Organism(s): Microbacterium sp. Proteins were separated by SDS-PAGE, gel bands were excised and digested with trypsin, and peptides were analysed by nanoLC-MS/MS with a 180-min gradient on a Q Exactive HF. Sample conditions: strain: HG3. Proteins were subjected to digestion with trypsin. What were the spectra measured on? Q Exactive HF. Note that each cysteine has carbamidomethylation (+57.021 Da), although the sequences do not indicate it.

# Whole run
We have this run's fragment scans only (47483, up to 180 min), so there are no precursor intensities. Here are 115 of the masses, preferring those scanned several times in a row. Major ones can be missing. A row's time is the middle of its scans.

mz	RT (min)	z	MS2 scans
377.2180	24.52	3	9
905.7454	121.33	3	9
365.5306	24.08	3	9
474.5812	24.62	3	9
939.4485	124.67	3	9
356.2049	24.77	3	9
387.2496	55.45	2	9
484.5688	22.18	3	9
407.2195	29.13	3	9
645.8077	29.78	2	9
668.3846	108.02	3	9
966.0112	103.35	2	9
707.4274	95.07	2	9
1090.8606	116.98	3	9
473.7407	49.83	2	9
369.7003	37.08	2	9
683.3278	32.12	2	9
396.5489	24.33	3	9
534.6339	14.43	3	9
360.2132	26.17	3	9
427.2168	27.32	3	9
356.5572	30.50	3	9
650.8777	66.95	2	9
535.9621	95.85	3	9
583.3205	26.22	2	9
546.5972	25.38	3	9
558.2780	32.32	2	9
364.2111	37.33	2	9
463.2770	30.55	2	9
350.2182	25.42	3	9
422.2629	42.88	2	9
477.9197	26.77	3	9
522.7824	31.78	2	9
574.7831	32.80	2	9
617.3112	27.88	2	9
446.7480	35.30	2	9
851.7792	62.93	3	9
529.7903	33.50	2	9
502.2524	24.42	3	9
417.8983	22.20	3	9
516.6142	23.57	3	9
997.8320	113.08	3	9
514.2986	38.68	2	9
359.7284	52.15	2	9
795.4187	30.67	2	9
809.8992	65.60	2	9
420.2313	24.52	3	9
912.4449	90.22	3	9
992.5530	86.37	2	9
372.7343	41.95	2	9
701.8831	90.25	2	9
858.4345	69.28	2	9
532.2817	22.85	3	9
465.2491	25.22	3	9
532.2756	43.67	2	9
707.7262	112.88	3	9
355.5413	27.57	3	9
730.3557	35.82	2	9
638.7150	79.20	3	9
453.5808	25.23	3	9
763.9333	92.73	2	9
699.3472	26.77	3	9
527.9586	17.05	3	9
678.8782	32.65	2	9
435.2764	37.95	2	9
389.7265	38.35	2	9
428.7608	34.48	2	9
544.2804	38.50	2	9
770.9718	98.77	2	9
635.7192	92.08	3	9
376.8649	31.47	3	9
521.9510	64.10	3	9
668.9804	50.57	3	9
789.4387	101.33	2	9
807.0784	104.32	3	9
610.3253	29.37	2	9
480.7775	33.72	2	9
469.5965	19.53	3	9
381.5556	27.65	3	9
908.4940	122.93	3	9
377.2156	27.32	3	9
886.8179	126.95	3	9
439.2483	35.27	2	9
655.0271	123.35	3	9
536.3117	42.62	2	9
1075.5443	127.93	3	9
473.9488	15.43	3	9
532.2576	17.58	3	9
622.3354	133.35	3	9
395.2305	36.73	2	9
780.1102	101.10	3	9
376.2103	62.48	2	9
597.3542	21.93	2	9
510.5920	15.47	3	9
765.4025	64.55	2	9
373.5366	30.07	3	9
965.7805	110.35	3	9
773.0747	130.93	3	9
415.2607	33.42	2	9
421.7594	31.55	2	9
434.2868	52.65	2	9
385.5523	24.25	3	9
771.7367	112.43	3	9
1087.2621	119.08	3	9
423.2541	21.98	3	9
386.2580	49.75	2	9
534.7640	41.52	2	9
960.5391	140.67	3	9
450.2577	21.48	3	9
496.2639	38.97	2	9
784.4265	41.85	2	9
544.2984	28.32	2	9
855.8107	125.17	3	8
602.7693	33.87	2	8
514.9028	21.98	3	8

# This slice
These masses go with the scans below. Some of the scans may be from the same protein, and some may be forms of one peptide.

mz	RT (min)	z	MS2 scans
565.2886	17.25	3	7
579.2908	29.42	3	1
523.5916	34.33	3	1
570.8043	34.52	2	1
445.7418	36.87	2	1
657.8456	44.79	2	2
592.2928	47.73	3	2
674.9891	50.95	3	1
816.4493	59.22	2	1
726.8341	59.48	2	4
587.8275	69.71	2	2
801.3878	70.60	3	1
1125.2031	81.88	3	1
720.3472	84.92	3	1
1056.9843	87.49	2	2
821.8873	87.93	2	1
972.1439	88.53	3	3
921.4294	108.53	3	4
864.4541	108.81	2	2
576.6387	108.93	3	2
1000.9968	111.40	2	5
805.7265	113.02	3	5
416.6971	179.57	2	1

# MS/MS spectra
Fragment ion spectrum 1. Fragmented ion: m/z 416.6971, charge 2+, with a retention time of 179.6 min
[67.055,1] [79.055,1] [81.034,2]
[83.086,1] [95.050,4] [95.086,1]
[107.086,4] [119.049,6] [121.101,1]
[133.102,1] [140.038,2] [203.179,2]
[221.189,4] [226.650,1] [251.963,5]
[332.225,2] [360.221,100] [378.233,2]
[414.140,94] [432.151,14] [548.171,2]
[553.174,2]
Fragment assignments: nothing assigned
Sequences that fit: not identified

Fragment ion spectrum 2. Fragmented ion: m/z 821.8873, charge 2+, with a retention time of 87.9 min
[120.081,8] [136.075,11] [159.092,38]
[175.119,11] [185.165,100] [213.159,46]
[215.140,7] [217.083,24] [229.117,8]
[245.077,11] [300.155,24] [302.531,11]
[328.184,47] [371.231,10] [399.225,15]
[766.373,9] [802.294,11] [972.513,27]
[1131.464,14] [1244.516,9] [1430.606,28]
Fragment assignments:
imm(W)	159.092
a2	185.165
b2	213.159
int(TL)	215.140
y2-H2O	217.083
int(LD)	229.117
int(ED)	245.077
int(LDA)	300.155
b3	328.184
a4	371.231
b4	399.225
y6	802.294
y9	1131.464
y12	1430.606
Sequences that fit:
1. VLDAIDTLHWEDES (prob. 0.90)

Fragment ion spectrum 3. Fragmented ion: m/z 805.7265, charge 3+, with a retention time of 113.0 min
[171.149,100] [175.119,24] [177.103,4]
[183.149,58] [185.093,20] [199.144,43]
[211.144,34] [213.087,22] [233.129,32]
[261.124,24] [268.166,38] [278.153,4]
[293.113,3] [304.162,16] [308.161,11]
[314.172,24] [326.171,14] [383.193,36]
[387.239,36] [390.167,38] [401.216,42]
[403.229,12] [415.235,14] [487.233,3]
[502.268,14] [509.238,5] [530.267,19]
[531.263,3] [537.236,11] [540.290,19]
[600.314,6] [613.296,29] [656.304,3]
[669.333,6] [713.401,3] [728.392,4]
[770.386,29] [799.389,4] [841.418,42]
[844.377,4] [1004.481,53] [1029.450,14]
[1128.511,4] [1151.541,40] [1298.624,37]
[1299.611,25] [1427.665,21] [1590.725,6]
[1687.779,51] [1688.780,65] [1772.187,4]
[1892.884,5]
Fragment assignments:
a2	171.149
y1	175.119
int(PL-CO)	183.149
int(DP-CO)	185.093
b2	199.144
int(PL)	211.144
int(DP)	213.087
int(PY-CO)	233.129
int(PY)	261.124
int(PLG)	268.166
int(YE)	293.113
y2	304.162
b3	314.172
int(DPL)	326.171
int(DPLG)	383.193
int(PYE)	390.167
y3	403.229
int(PLGF)	415.235
int(FPYE)	537.236
y4	540.290
y5	669.333
b7	728.392
y6	770.386
y7	841.418
y8	1004.481
y9	1151.541
y10	1298.624
y11	1427.665
y12	1590.725
y13	1687.779
y13 isotope	1688.780
Sequences that fit:
1. VVDPLGFPYEFFYATEHVER (prob. 0.99)
Protein: 3,4-dihydroxyphenylacetate 2,3-dioxygenase (hpaD, A0ACD4B909, Microbacterium maritypicum)

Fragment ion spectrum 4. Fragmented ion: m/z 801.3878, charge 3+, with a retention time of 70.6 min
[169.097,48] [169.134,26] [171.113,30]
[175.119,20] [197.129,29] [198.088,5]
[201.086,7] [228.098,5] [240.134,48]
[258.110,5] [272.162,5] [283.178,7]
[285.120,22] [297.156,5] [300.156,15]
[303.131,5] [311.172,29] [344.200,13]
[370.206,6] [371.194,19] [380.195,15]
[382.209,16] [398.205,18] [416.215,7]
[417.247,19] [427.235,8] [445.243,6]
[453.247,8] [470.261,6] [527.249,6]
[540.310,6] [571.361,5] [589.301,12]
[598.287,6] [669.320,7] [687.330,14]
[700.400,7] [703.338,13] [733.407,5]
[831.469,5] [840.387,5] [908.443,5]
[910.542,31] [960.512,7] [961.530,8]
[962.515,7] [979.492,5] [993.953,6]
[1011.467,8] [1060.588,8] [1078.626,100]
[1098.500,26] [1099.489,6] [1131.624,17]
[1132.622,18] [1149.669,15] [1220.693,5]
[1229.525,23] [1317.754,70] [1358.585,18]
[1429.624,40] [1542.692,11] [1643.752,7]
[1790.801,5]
Fragment assignments:
b2	171.113
y1	175.119
b3	272.162
int(GTGS)	303.131
b4-H2O	311.172
int(PVF)	344.200
b5-H2O	398.205
b5	416.215
y3	417.247
int(PVFT)	445.243
y5	589.301
y6	703.338
y7	840.387
y18++	993.953
y9	1011.467
y10	1098.500
y11	1229.525
y12	1358.585
y13	1429.624
y14	1542.692
y15	1643.752
y16	1790.801
Sequences that fit:
1. IGTGSPVFTIAEMSGNHNGDLER (prob. 0.99)

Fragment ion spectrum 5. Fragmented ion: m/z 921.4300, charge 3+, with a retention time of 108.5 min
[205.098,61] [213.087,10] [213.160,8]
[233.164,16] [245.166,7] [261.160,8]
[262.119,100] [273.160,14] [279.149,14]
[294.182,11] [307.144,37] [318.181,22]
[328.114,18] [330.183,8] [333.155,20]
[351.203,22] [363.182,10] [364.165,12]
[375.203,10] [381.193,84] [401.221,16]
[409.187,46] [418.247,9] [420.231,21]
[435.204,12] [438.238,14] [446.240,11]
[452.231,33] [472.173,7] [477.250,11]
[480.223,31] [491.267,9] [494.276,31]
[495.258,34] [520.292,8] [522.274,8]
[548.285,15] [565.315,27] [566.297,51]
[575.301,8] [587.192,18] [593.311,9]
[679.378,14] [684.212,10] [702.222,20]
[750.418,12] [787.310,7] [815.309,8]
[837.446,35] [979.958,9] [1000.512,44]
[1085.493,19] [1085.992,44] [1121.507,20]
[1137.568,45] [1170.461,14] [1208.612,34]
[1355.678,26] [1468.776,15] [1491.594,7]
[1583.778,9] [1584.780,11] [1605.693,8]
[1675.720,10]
Fragment assignments:
b2	205.098
int(PD)	213.087
int(FI-CO)	233.164
int(FI)	261.160
b3	262.119
y2	294.182
int(GFI)	318.181
int(PDD)	328.114
y3	351.203
a4	381.193
b4	409.187
y4-H2O	420.231
y4	438.238
y5-H2O	477.250
a5	494.276
y5	495.258
b5	522.274
y6-H2O	548.285
a6	565.315
y6	566.297
b6-H2O	575.301
int(PDDGSD)	587.192
b6	593.311
y7	679.378
y8	750.418
y9	837.446
y10	1000.512
y21++	1085.493
y21++ isotope	1085.992
y11	1137.568
y12	1208.612
y13	1355.678
y14	1468.776
y15	1583.778
y15 isotope	1584.780
Sequences that fit:
1. GFGFIAPDDGSDDLFAHYSAIAGSGFK (prob. 0.99)
Protein: Cold-shock protein (NMQ05_01590, A0ACD4B760, Microbacterium maritypicum)

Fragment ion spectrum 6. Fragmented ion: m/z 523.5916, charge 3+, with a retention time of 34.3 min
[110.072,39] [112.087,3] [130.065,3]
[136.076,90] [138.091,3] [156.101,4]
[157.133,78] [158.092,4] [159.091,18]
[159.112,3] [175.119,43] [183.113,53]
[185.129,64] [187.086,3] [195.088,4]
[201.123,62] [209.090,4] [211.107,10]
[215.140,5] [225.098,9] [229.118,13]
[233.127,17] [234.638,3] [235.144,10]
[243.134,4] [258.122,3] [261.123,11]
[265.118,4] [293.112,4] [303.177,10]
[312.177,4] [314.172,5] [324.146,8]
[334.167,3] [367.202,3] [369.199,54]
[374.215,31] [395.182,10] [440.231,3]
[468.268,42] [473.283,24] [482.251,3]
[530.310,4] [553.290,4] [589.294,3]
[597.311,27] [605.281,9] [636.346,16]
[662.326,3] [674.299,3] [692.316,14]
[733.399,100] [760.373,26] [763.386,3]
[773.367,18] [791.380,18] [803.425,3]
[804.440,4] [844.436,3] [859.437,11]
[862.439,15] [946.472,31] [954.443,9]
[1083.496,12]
Fragment assignments:
imm(H)	110.072
imm(R-NH3)	112.087
imm(Y)	136.076
y1-NH3	158.092
imm(W)	159.091
y1	175.119
int(GH)	195.088
a2	201.123
b2-H2O	211.107
int(HS)	225.098
b2	229.118
y4++	234.638
int(AW)	258.122
int(YE-CO)	265.118
int(YE)	293.112
y2	312.177
int(WH)	324.146
y3	369.199
int(AWH)	395.182
y4	468.268
y5	597.311
b5-H2O	605.281
b6-H2O	692.316
y6	760.373
b7-H2O	791.380
y7	859.437
y8	946.472
b8-H2O	954.443
b9-H2O	1083.496
Sequences that fit:
1. EVAWHSVYEVGHR (prob. 0.99)
Protein: 3-hydroxybenzoate 4-monooxygenase (F6W70_14600, A0AAD3ZYF2, Microbacterium maritypicum)
Apparently also in the isolation window: ALEPYVAAGR/2 at m/z 523.79, with b2 185.129, y3 303.177, b3 314.172, y4 374.215, y5 473.283, y6 636.346, y7 733.399, y8 862.439

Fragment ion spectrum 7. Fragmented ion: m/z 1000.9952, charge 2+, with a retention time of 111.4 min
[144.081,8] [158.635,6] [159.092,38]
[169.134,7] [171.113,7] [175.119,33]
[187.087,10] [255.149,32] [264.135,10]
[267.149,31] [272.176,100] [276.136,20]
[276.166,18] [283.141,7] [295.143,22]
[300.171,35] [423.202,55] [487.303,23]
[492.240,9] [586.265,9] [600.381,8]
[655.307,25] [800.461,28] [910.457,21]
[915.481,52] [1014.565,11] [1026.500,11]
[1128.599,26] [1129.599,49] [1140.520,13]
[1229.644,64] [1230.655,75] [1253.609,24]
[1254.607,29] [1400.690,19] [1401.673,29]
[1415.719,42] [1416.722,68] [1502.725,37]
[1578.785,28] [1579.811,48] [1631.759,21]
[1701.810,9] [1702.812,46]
Fragment assignments:
imm(W)	159.092
y1	175.119
a2	267.149
b2	295.143
b3	423.202
y5	487.303
b4	586.265
y6	600.381
y8	800.461
y9	915.481
y10	1014.565
y11	1128.599
y12	1229.644
y12 isotope	1230.655
y13	1415.719
y13 isotope	1416.722
y14	1578.785
Sequences that fit:
1. FFQYWTNVDAELGAALR (prob. 0.99)

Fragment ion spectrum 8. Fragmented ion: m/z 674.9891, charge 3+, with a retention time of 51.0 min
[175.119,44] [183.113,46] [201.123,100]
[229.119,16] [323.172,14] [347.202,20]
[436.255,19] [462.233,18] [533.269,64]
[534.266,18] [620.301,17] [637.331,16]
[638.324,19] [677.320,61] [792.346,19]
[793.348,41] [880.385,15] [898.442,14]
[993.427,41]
Fragment assignments: nothing assigned
Sequences that fit: unidentified

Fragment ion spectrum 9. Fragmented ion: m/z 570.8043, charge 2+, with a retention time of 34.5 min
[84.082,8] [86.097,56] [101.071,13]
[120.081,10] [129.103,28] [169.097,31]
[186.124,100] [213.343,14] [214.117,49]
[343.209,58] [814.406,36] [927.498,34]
Fragment assignments:
imm(L/I)	86.097
int(PA)	169.097
a2	186.124
b2	214.117
y3	343.209
y8	814.406
y9	927.498
Sequences that fit:
1. NVIAADVDPAR (prob. 0.90)

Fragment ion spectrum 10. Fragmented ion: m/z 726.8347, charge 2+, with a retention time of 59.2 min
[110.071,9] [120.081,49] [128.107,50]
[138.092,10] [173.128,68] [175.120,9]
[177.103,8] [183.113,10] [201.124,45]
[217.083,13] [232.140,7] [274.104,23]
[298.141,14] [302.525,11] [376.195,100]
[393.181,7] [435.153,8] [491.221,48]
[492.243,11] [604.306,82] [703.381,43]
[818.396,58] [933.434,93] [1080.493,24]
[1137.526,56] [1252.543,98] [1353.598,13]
Fragment assignments:
imm(F)	120.081
a2	173.128
y1	175.120
b2-H2O	183.113
b2	201.124
int(TD)	217.083
y2	232.140
int(TDG)	274.104
b3-H2O	298.141
y4	376.195
int(DGFD)	435.153
y5	491.221
y6	604.306
y7	703.381
y8	818.396
y9	933.434
y10	1080.493
y11	1137.526
y12	1252.543
y13	1353.598
Sequences that fit:
1. VTDGFDDVIDGSGR (prob. 0.99)
Protein: 3-hydroxybenzoate 4-monooxygenase (F6W70_14600, A0AAD3ZYF2, Microbacterium maritypicum)

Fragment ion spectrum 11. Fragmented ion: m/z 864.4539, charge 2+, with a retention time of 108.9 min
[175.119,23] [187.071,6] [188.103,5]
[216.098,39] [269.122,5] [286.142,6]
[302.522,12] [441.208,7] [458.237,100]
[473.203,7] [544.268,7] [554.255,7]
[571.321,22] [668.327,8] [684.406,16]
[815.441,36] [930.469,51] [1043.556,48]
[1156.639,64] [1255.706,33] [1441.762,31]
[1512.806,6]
Fragment assignments:
y1	175.119
int(GE)	187.071
a2	188.103
b2	216.098
b3-H2O	269.122
int(GEV)	286.142
y4-NH3	441.208
y4	458.237
b5	473.203
b6-H2O	554.255
y5	571.321
b7-NH3	668.327
y6	684.406
y7	815.441
y8	930.469
y9	1043.556
y10	1156.639
y11	1255.706
y13	1441.762
y14	1512.806
Sequences that fit:
1. NTAGEVLIDMIIPGER (prob. 0.99)
Protein: GTPase Obg (obgE, A0AAJ5VDY9, Microbacterium maritypicum)

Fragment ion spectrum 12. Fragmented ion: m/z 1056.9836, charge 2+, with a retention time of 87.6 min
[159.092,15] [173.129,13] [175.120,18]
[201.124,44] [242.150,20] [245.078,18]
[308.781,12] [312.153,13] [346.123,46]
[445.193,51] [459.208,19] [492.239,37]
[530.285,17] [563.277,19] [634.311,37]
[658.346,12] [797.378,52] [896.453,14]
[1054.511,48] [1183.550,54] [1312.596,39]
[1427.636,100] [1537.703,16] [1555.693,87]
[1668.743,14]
Fragment assignments:
imm(W)	159.092
a2	173.129
y1	175.120
b2	201.124
int(IQ)	242.150
int(ED)	245.078
b3-H2O	312.153
int(TED)	346.123
b4	445.193
int(TEDI)	459.208
y3	492.239
y4	563.277
y5	634.311
y6	797.378
y7	896.453
y9	1054.511
y10	1183.550
y11	1312.596
y12	1427.636
y13-H2O	1537.703
y13	1555.693
y14	1668.743
Sequences that fit:
1. VTEDIQDEEGTVYAAWMR (prob. 0.99)
Protein: 3,4-dihydroxyphenylacetate 2,3-dioxygenase (hpaD, A0ACD4B909, Microbacterium maritypicum)

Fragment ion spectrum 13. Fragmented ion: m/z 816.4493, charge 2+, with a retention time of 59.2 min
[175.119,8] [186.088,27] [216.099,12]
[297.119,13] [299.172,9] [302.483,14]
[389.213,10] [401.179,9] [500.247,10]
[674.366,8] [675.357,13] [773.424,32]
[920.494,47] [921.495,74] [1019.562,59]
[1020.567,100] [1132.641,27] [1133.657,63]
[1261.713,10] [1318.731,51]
Fragment assignments:
y1	175.119
int(GAG)	186.088
int(SGA)	216.099
int(GQI)	299.172
int(SQGQ)	401.179
b5	500.247
y7	674.366
y8	773.424
y9	920.494
y10	1019.562
y11	1132.641
Sequences that fit:
1. VSQGQIVFVNSGAGLR (prob. 0.90)

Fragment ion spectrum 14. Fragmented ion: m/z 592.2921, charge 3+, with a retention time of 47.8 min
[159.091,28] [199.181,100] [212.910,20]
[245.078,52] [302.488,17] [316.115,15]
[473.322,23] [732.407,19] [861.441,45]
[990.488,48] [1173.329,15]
Fragment assignments: nothing assigned
Sequences that fit: no peptide assigned

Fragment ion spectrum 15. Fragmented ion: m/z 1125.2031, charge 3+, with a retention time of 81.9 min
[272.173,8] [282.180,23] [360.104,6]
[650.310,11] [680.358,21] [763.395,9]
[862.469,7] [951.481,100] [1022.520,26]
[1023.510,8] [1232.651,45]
Fragment assignments:
int(APL)	282.180
int(DED)	360.104
y6	680.358
b8	763.395
b9	862.469
y9	951.481
y10	1022.520
y12	1232.651
Sequences that fit:
1. IVFSSSAAVYEGESGAGVDEDAPLAPSSPYATTK (prob. 0.60)
2. none of these (prob. 0.40)

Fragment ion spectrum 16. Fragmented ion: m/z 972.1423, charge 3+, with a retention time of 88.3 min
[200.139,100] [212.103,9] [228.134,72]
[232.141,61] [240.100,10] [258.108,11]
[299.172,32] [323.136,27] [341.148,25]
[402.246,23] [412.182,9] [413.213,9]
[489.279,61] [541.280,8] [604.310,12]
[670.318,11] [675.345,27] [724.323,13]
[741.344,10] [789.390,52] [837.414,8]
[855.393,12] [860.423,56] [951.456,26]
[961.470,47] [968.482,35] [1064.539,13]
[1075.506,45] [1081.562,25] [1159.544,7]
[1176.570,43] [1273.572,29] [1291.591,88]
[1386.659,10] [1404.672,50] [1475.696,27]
Fragment assignments:
a2	200.139
b2	228.134
y2	232.141
int(QE-H2O)	240.100
int(QE)	258.108
b3	299.172
y4	402.246
b4	413.213
y5	489.279
b5	541.280
y6	604.310
b6	670.318
y7	675.345
b7-NH3	724.323
b7	741.344
y8	789.390
b8	855.393
y9	860.423
b9-NH3	951.456
y10	961.470
b9	968.482
b10-NH3	1064.539
y11	1075.506
b10	1081.562
y12-NH3	1159.544
y12	1176.570
y13-H2O	1273.572
y13	1291.591
y14-H2O	1386.659
y14	1404.672
y15	1475.696
Sequences that fit:
1. NIANQEANLIEQTALDTNTANADSGIGR (prob. 0.99)

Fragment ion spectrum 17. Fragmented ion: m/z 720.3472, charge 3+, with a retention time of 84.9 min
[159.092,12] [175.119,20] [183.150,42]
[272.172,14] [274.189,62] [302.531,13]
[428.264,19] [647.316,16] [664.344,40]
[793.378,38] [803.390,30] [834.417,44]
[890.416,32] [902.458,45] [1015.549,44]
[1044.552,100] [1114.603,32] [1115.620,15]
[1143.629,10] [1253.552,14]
Fragment assignments:
imm(W)	159.092
y1	175.119
y2	274.189
b5	647.316
y5	664.344
y6	793.378
b7	890.416
b10	1253.552
Sequences that fit:
1. RLM[+15.9949]TEWGFTDLEFQDVR (prob. 0.90)
Apparently also in the isolation window: TDRDTTLVLVPLGYADGVPR/3 at m/z 720.06, with y2 272.172, y4 428.264, b7 803.390, b8 902.458, b10 1114.603

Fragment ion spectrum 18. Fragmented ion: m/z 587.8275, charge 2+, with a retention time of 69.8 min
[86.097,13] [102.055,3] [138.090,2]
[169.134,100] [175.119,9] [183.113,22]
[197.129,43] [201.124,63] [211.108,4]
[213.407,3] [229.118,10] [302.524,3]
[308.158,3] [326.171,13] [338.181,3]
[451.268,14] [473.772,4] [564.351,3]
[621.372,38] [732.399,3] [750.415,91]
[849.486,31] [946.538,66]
Fragment assignments:
imm(L/I)	86.097
a1	102.055
int(VP-CO)	169.134
y1	175.119
int(VP)	197.129
a2	201.124
b2-H2O	211.108
b2	229.118
b3-H2O	308.158
b3	326.171
y2	338.181
y3	451.268
y8++	473.772
y4	564.351
y5	621.372
y6-H2O	732.399
y6	750.415
y7	849.486
y8	946.538
Sequences that fit:
1. EVPVEGLLYR (prob. 0.99)

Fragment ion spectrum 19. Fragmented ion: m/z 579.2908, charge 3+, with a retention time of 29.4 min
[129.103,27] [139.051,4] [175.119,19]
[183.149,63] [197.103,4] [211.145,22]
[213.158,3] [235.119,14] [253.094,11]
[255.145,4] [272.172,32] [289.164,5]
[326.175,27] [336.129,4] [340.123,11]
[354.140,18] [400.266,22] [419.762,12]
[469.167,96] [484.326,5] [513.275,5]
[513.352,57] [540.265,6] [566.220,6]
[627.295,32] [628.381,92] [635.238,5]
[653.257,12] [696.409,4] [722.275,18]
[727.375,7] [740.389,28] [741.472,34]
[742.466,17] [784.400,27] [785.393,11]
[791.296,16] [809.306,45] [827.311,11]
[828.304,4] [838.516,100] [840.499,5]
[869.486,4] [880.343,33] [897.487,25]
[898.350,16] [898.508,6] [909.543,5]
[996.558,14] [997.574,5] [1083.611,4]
Fragment assignments:
y1	175.119
int(PI-CO)	183.149
int(PI)	211.145
int(HD)	253.094
y2-NH3	255.145
y2	272.172
b3-H2O	336.129
int(SHD)	340.123
b3	354.140
y3	400.266
y7++	419.762
b4	469.167
y4	513.352
b5	566.220
y5	628.381
b6-H2O	635.238
b6	653.257
b7-H2O	722.275
y6	741.472
b8-H2O	809.306
b8	827.311
y7	838.516
b9-H2O	880.343
b9	898.350
y8	909.543
y10	1083.611
Sequences that fit:
1. [+42.0106]-SSHDPSSSAPIDIKPR (prob. 0.99)

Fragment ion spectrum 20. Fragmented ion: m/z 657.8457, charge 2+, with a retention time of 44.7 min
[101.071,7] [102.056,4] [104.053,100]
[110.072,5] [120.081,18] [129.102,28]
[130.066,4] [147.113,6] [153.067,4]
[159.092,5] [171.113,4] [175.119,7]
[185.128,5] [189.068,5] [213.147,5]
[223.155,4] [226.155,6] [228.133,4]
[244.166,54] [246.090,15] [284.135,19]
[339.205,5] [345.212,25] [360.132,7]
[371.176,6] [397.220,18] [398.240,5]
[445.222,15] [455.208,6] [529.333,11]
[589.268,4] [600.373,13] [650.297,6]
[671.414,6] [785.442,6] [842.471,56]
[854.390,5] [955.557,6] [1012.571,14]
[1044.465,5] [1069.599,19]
Fragment assignments:
imm(M)	104.053
y1-H2O	129.102
y1	147.113
int(GL)	171.113
int(AL)	185.128
int(GM)	189.068
y2-H2O	226.155
int(GGL)	228.133
y2	244.166
b3	246.090
y3	345.212
b5	360.132
y4-H2O	398.240
b6-H2O	455.208
y5	529.333
y6	600.373
y7	671.414
y8	785.442
y9	842.471
y10	955.557
y11	1012.571
y12	1069.599
Sequences that fit:
1. GGMGGLGNAALATPK (prob. 0.99)
Protein: GTPase Obg (obgE, A0AAJ5VDY9, Microbacterium maritypicum)

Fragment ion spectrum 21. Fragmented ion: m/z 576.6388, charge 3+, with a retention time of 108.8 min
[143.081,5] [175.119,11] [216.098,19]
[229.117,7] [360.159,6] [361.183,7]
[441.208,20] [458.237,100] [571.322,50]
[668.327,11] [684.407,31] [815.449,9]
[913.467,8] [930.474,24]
The same neutral mass as scan 11, in a different charge state and at about the same time. Shared peaks include that scan's b2, y1, y4, y5, y6, y7 and y8.
Fragment assignments:
y1	175.119
b2	216.098
int(EV)	229.117
int(IDM)	360.159
y3	361.183
y4-NH3	441.208
y4	458.237
y5	571.322
b7-NH3	668.327
y6	684.407
y7	815.449
b9	913.467
y8	930.474
Sequences that fit:
1. NTAGEVLIDMIIPGER (prob. 0.99)
Protein: GTPase Obg (obgE, A0AAJ5VDY9, Microbacterium maritypicum)

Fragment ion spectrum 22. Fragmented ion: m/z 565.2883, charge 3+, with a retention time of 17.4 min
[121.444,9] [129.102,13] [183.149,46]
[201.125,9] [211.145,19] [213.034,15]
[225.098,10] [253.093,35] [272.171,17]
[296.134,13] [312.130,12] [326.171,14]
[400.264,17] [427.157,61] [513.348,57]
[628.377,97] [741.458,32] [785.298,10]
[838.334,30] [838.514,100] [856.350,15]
Against scan 19, the neutral mass is about 42.01 Da lighter. Shared peaks include scan 19's y2, y3, y4, y5, y6 and y7. Shifted by that mass: scan 19's b3 to 312.130, b4 to 427.157, b8 to 785.298, b9 to 856.350.
Fragment assignments:
int(PI-CO)	183.149
int(PI)	211.145
int(SH)	225.098
int(HD)	253.093
y2	272.171
b3	312.130
int(PID)	326.171
y3	400.264
b4	427.157
y4	513.348
y5	628.377
y6	741.458
b8	785.298
b9-H2O	838.334
y7	838.514
b9	856.350
Sequences that fit:
1. SSHDPSSSAPIDIKPR (prob. 0.99)

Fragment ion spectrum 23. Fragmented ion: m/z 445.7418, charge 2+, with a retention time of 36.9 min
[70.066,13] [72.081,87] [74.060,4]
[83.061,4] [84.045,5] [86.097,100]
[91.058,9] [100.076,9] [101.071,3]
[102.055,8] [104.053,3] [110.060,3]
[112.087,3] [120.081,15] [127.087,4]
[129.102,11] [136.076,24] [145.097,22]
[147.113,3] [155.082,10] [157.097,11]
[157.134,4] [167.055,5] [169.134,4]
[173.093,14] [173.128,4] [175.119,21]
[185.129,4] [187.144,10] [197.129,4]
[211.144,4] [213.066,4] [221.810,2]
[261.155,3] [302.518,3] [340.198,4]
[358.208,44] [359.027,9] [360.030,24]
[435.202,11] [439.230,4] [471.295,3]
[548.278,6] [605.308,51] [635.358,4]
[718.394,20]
Fragment assignments:
imm(T)	74.060
imm(E-H2O)	84.045
imm(L/I)	86.097
imm(E)	102.055
imm(M)	104.053
imm(R-NH3)	112.087
a2	145.097
b2-H2O	155.082
b2	173.093
y1	175.119
y3	435.202
y5	605.308
y6	718.394
Sequences that fit:
1. ATIGLMER (prob. 0.99)

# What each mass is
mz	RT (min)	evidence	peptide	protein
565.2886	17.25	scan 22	SSHDPSSSAPIDIKPR	-
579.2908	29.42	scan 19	[+42.0106]-SSHDPSSSAPIDIKPR	-
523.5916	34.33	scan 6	EVAWHSVYEVGHR	3-hydroxybenzoate 4-monooxygenase (A0AAD3ZYF2)
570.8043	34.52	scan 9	NVIAADVDPAR	-
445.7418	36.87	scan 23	ATIGLMER	-
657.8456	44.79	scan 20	GGMGGLGNAALATPK	obgE
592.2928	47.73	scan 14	unknown	-
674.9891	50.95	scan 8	unknown	-
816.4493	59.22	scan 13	VSQGQIVFVNSGAGLR	-
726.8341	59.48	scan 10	VTDGFDDVIDGSGR	3-hydroxybenzoate 4-monooxygenase (A0AAD3ZYF2)
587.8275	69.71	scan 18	EVPVEGLLYR	-
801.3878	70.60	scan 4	IGTGSPVFTIAEMSGNHNGDLER	-
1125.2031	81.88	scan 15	IVFSSSAAVYEGESGAGVDEDAPLAPSSPYATTK (uncertain)	-
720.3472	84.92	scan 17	RLM[+15.9949]TEWGFTDLEFQDVR	-
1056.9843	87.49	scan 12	VTEDIQDEEGTVYAAWMR	hpaD
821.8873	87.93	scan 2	VLDAIDTLHWEDES	-
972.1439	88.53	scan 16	NIANQEANLIEQTALDTNTANADSGIGR	-
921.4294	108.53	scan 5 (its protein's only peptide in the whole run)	GFGFIAPDDGSDDLFAHYSAIAGSGFK	Cold-shock protein (A0ACD4B760) (rests on one peptide)
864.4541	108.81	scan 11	NTAGEVLIDMIIPGER	obgE
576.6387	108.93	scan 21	NTAGEVLIDMIIPGER	obgE
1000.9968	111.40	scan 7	FFQYWTNVDAELGAALR	-
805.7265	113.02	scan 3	VVDPLGFPYEFFYATEHVER	hpaD
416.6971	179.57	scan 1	unknown	-

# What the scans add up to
- Scans 3 and 12: 2 peptides of 3,4-dihydroxyphenylacetate 2,3-dioxygenase (hpaD, A0ACD4B909, Microbacterium maritypicum). These scans cover residues 141-160 and 200-217 of its 387 residues.
- Scans 6 and 10: 2 peptides of 3-hydroxybenzoate 4-monooxygenase (F6W70_14600, A0AAD3ZYF2, Microbacterium maritypicum). These scans cover residues 309-335 of its 623 residues.
- Scans 11, 20 and 21: 2 peptides of GTPase Obg (obgE, A0AAJ5VDY9, Microbacterium maritypicum). These scans cover residues 99-114 and 120-134 of its 499 residues.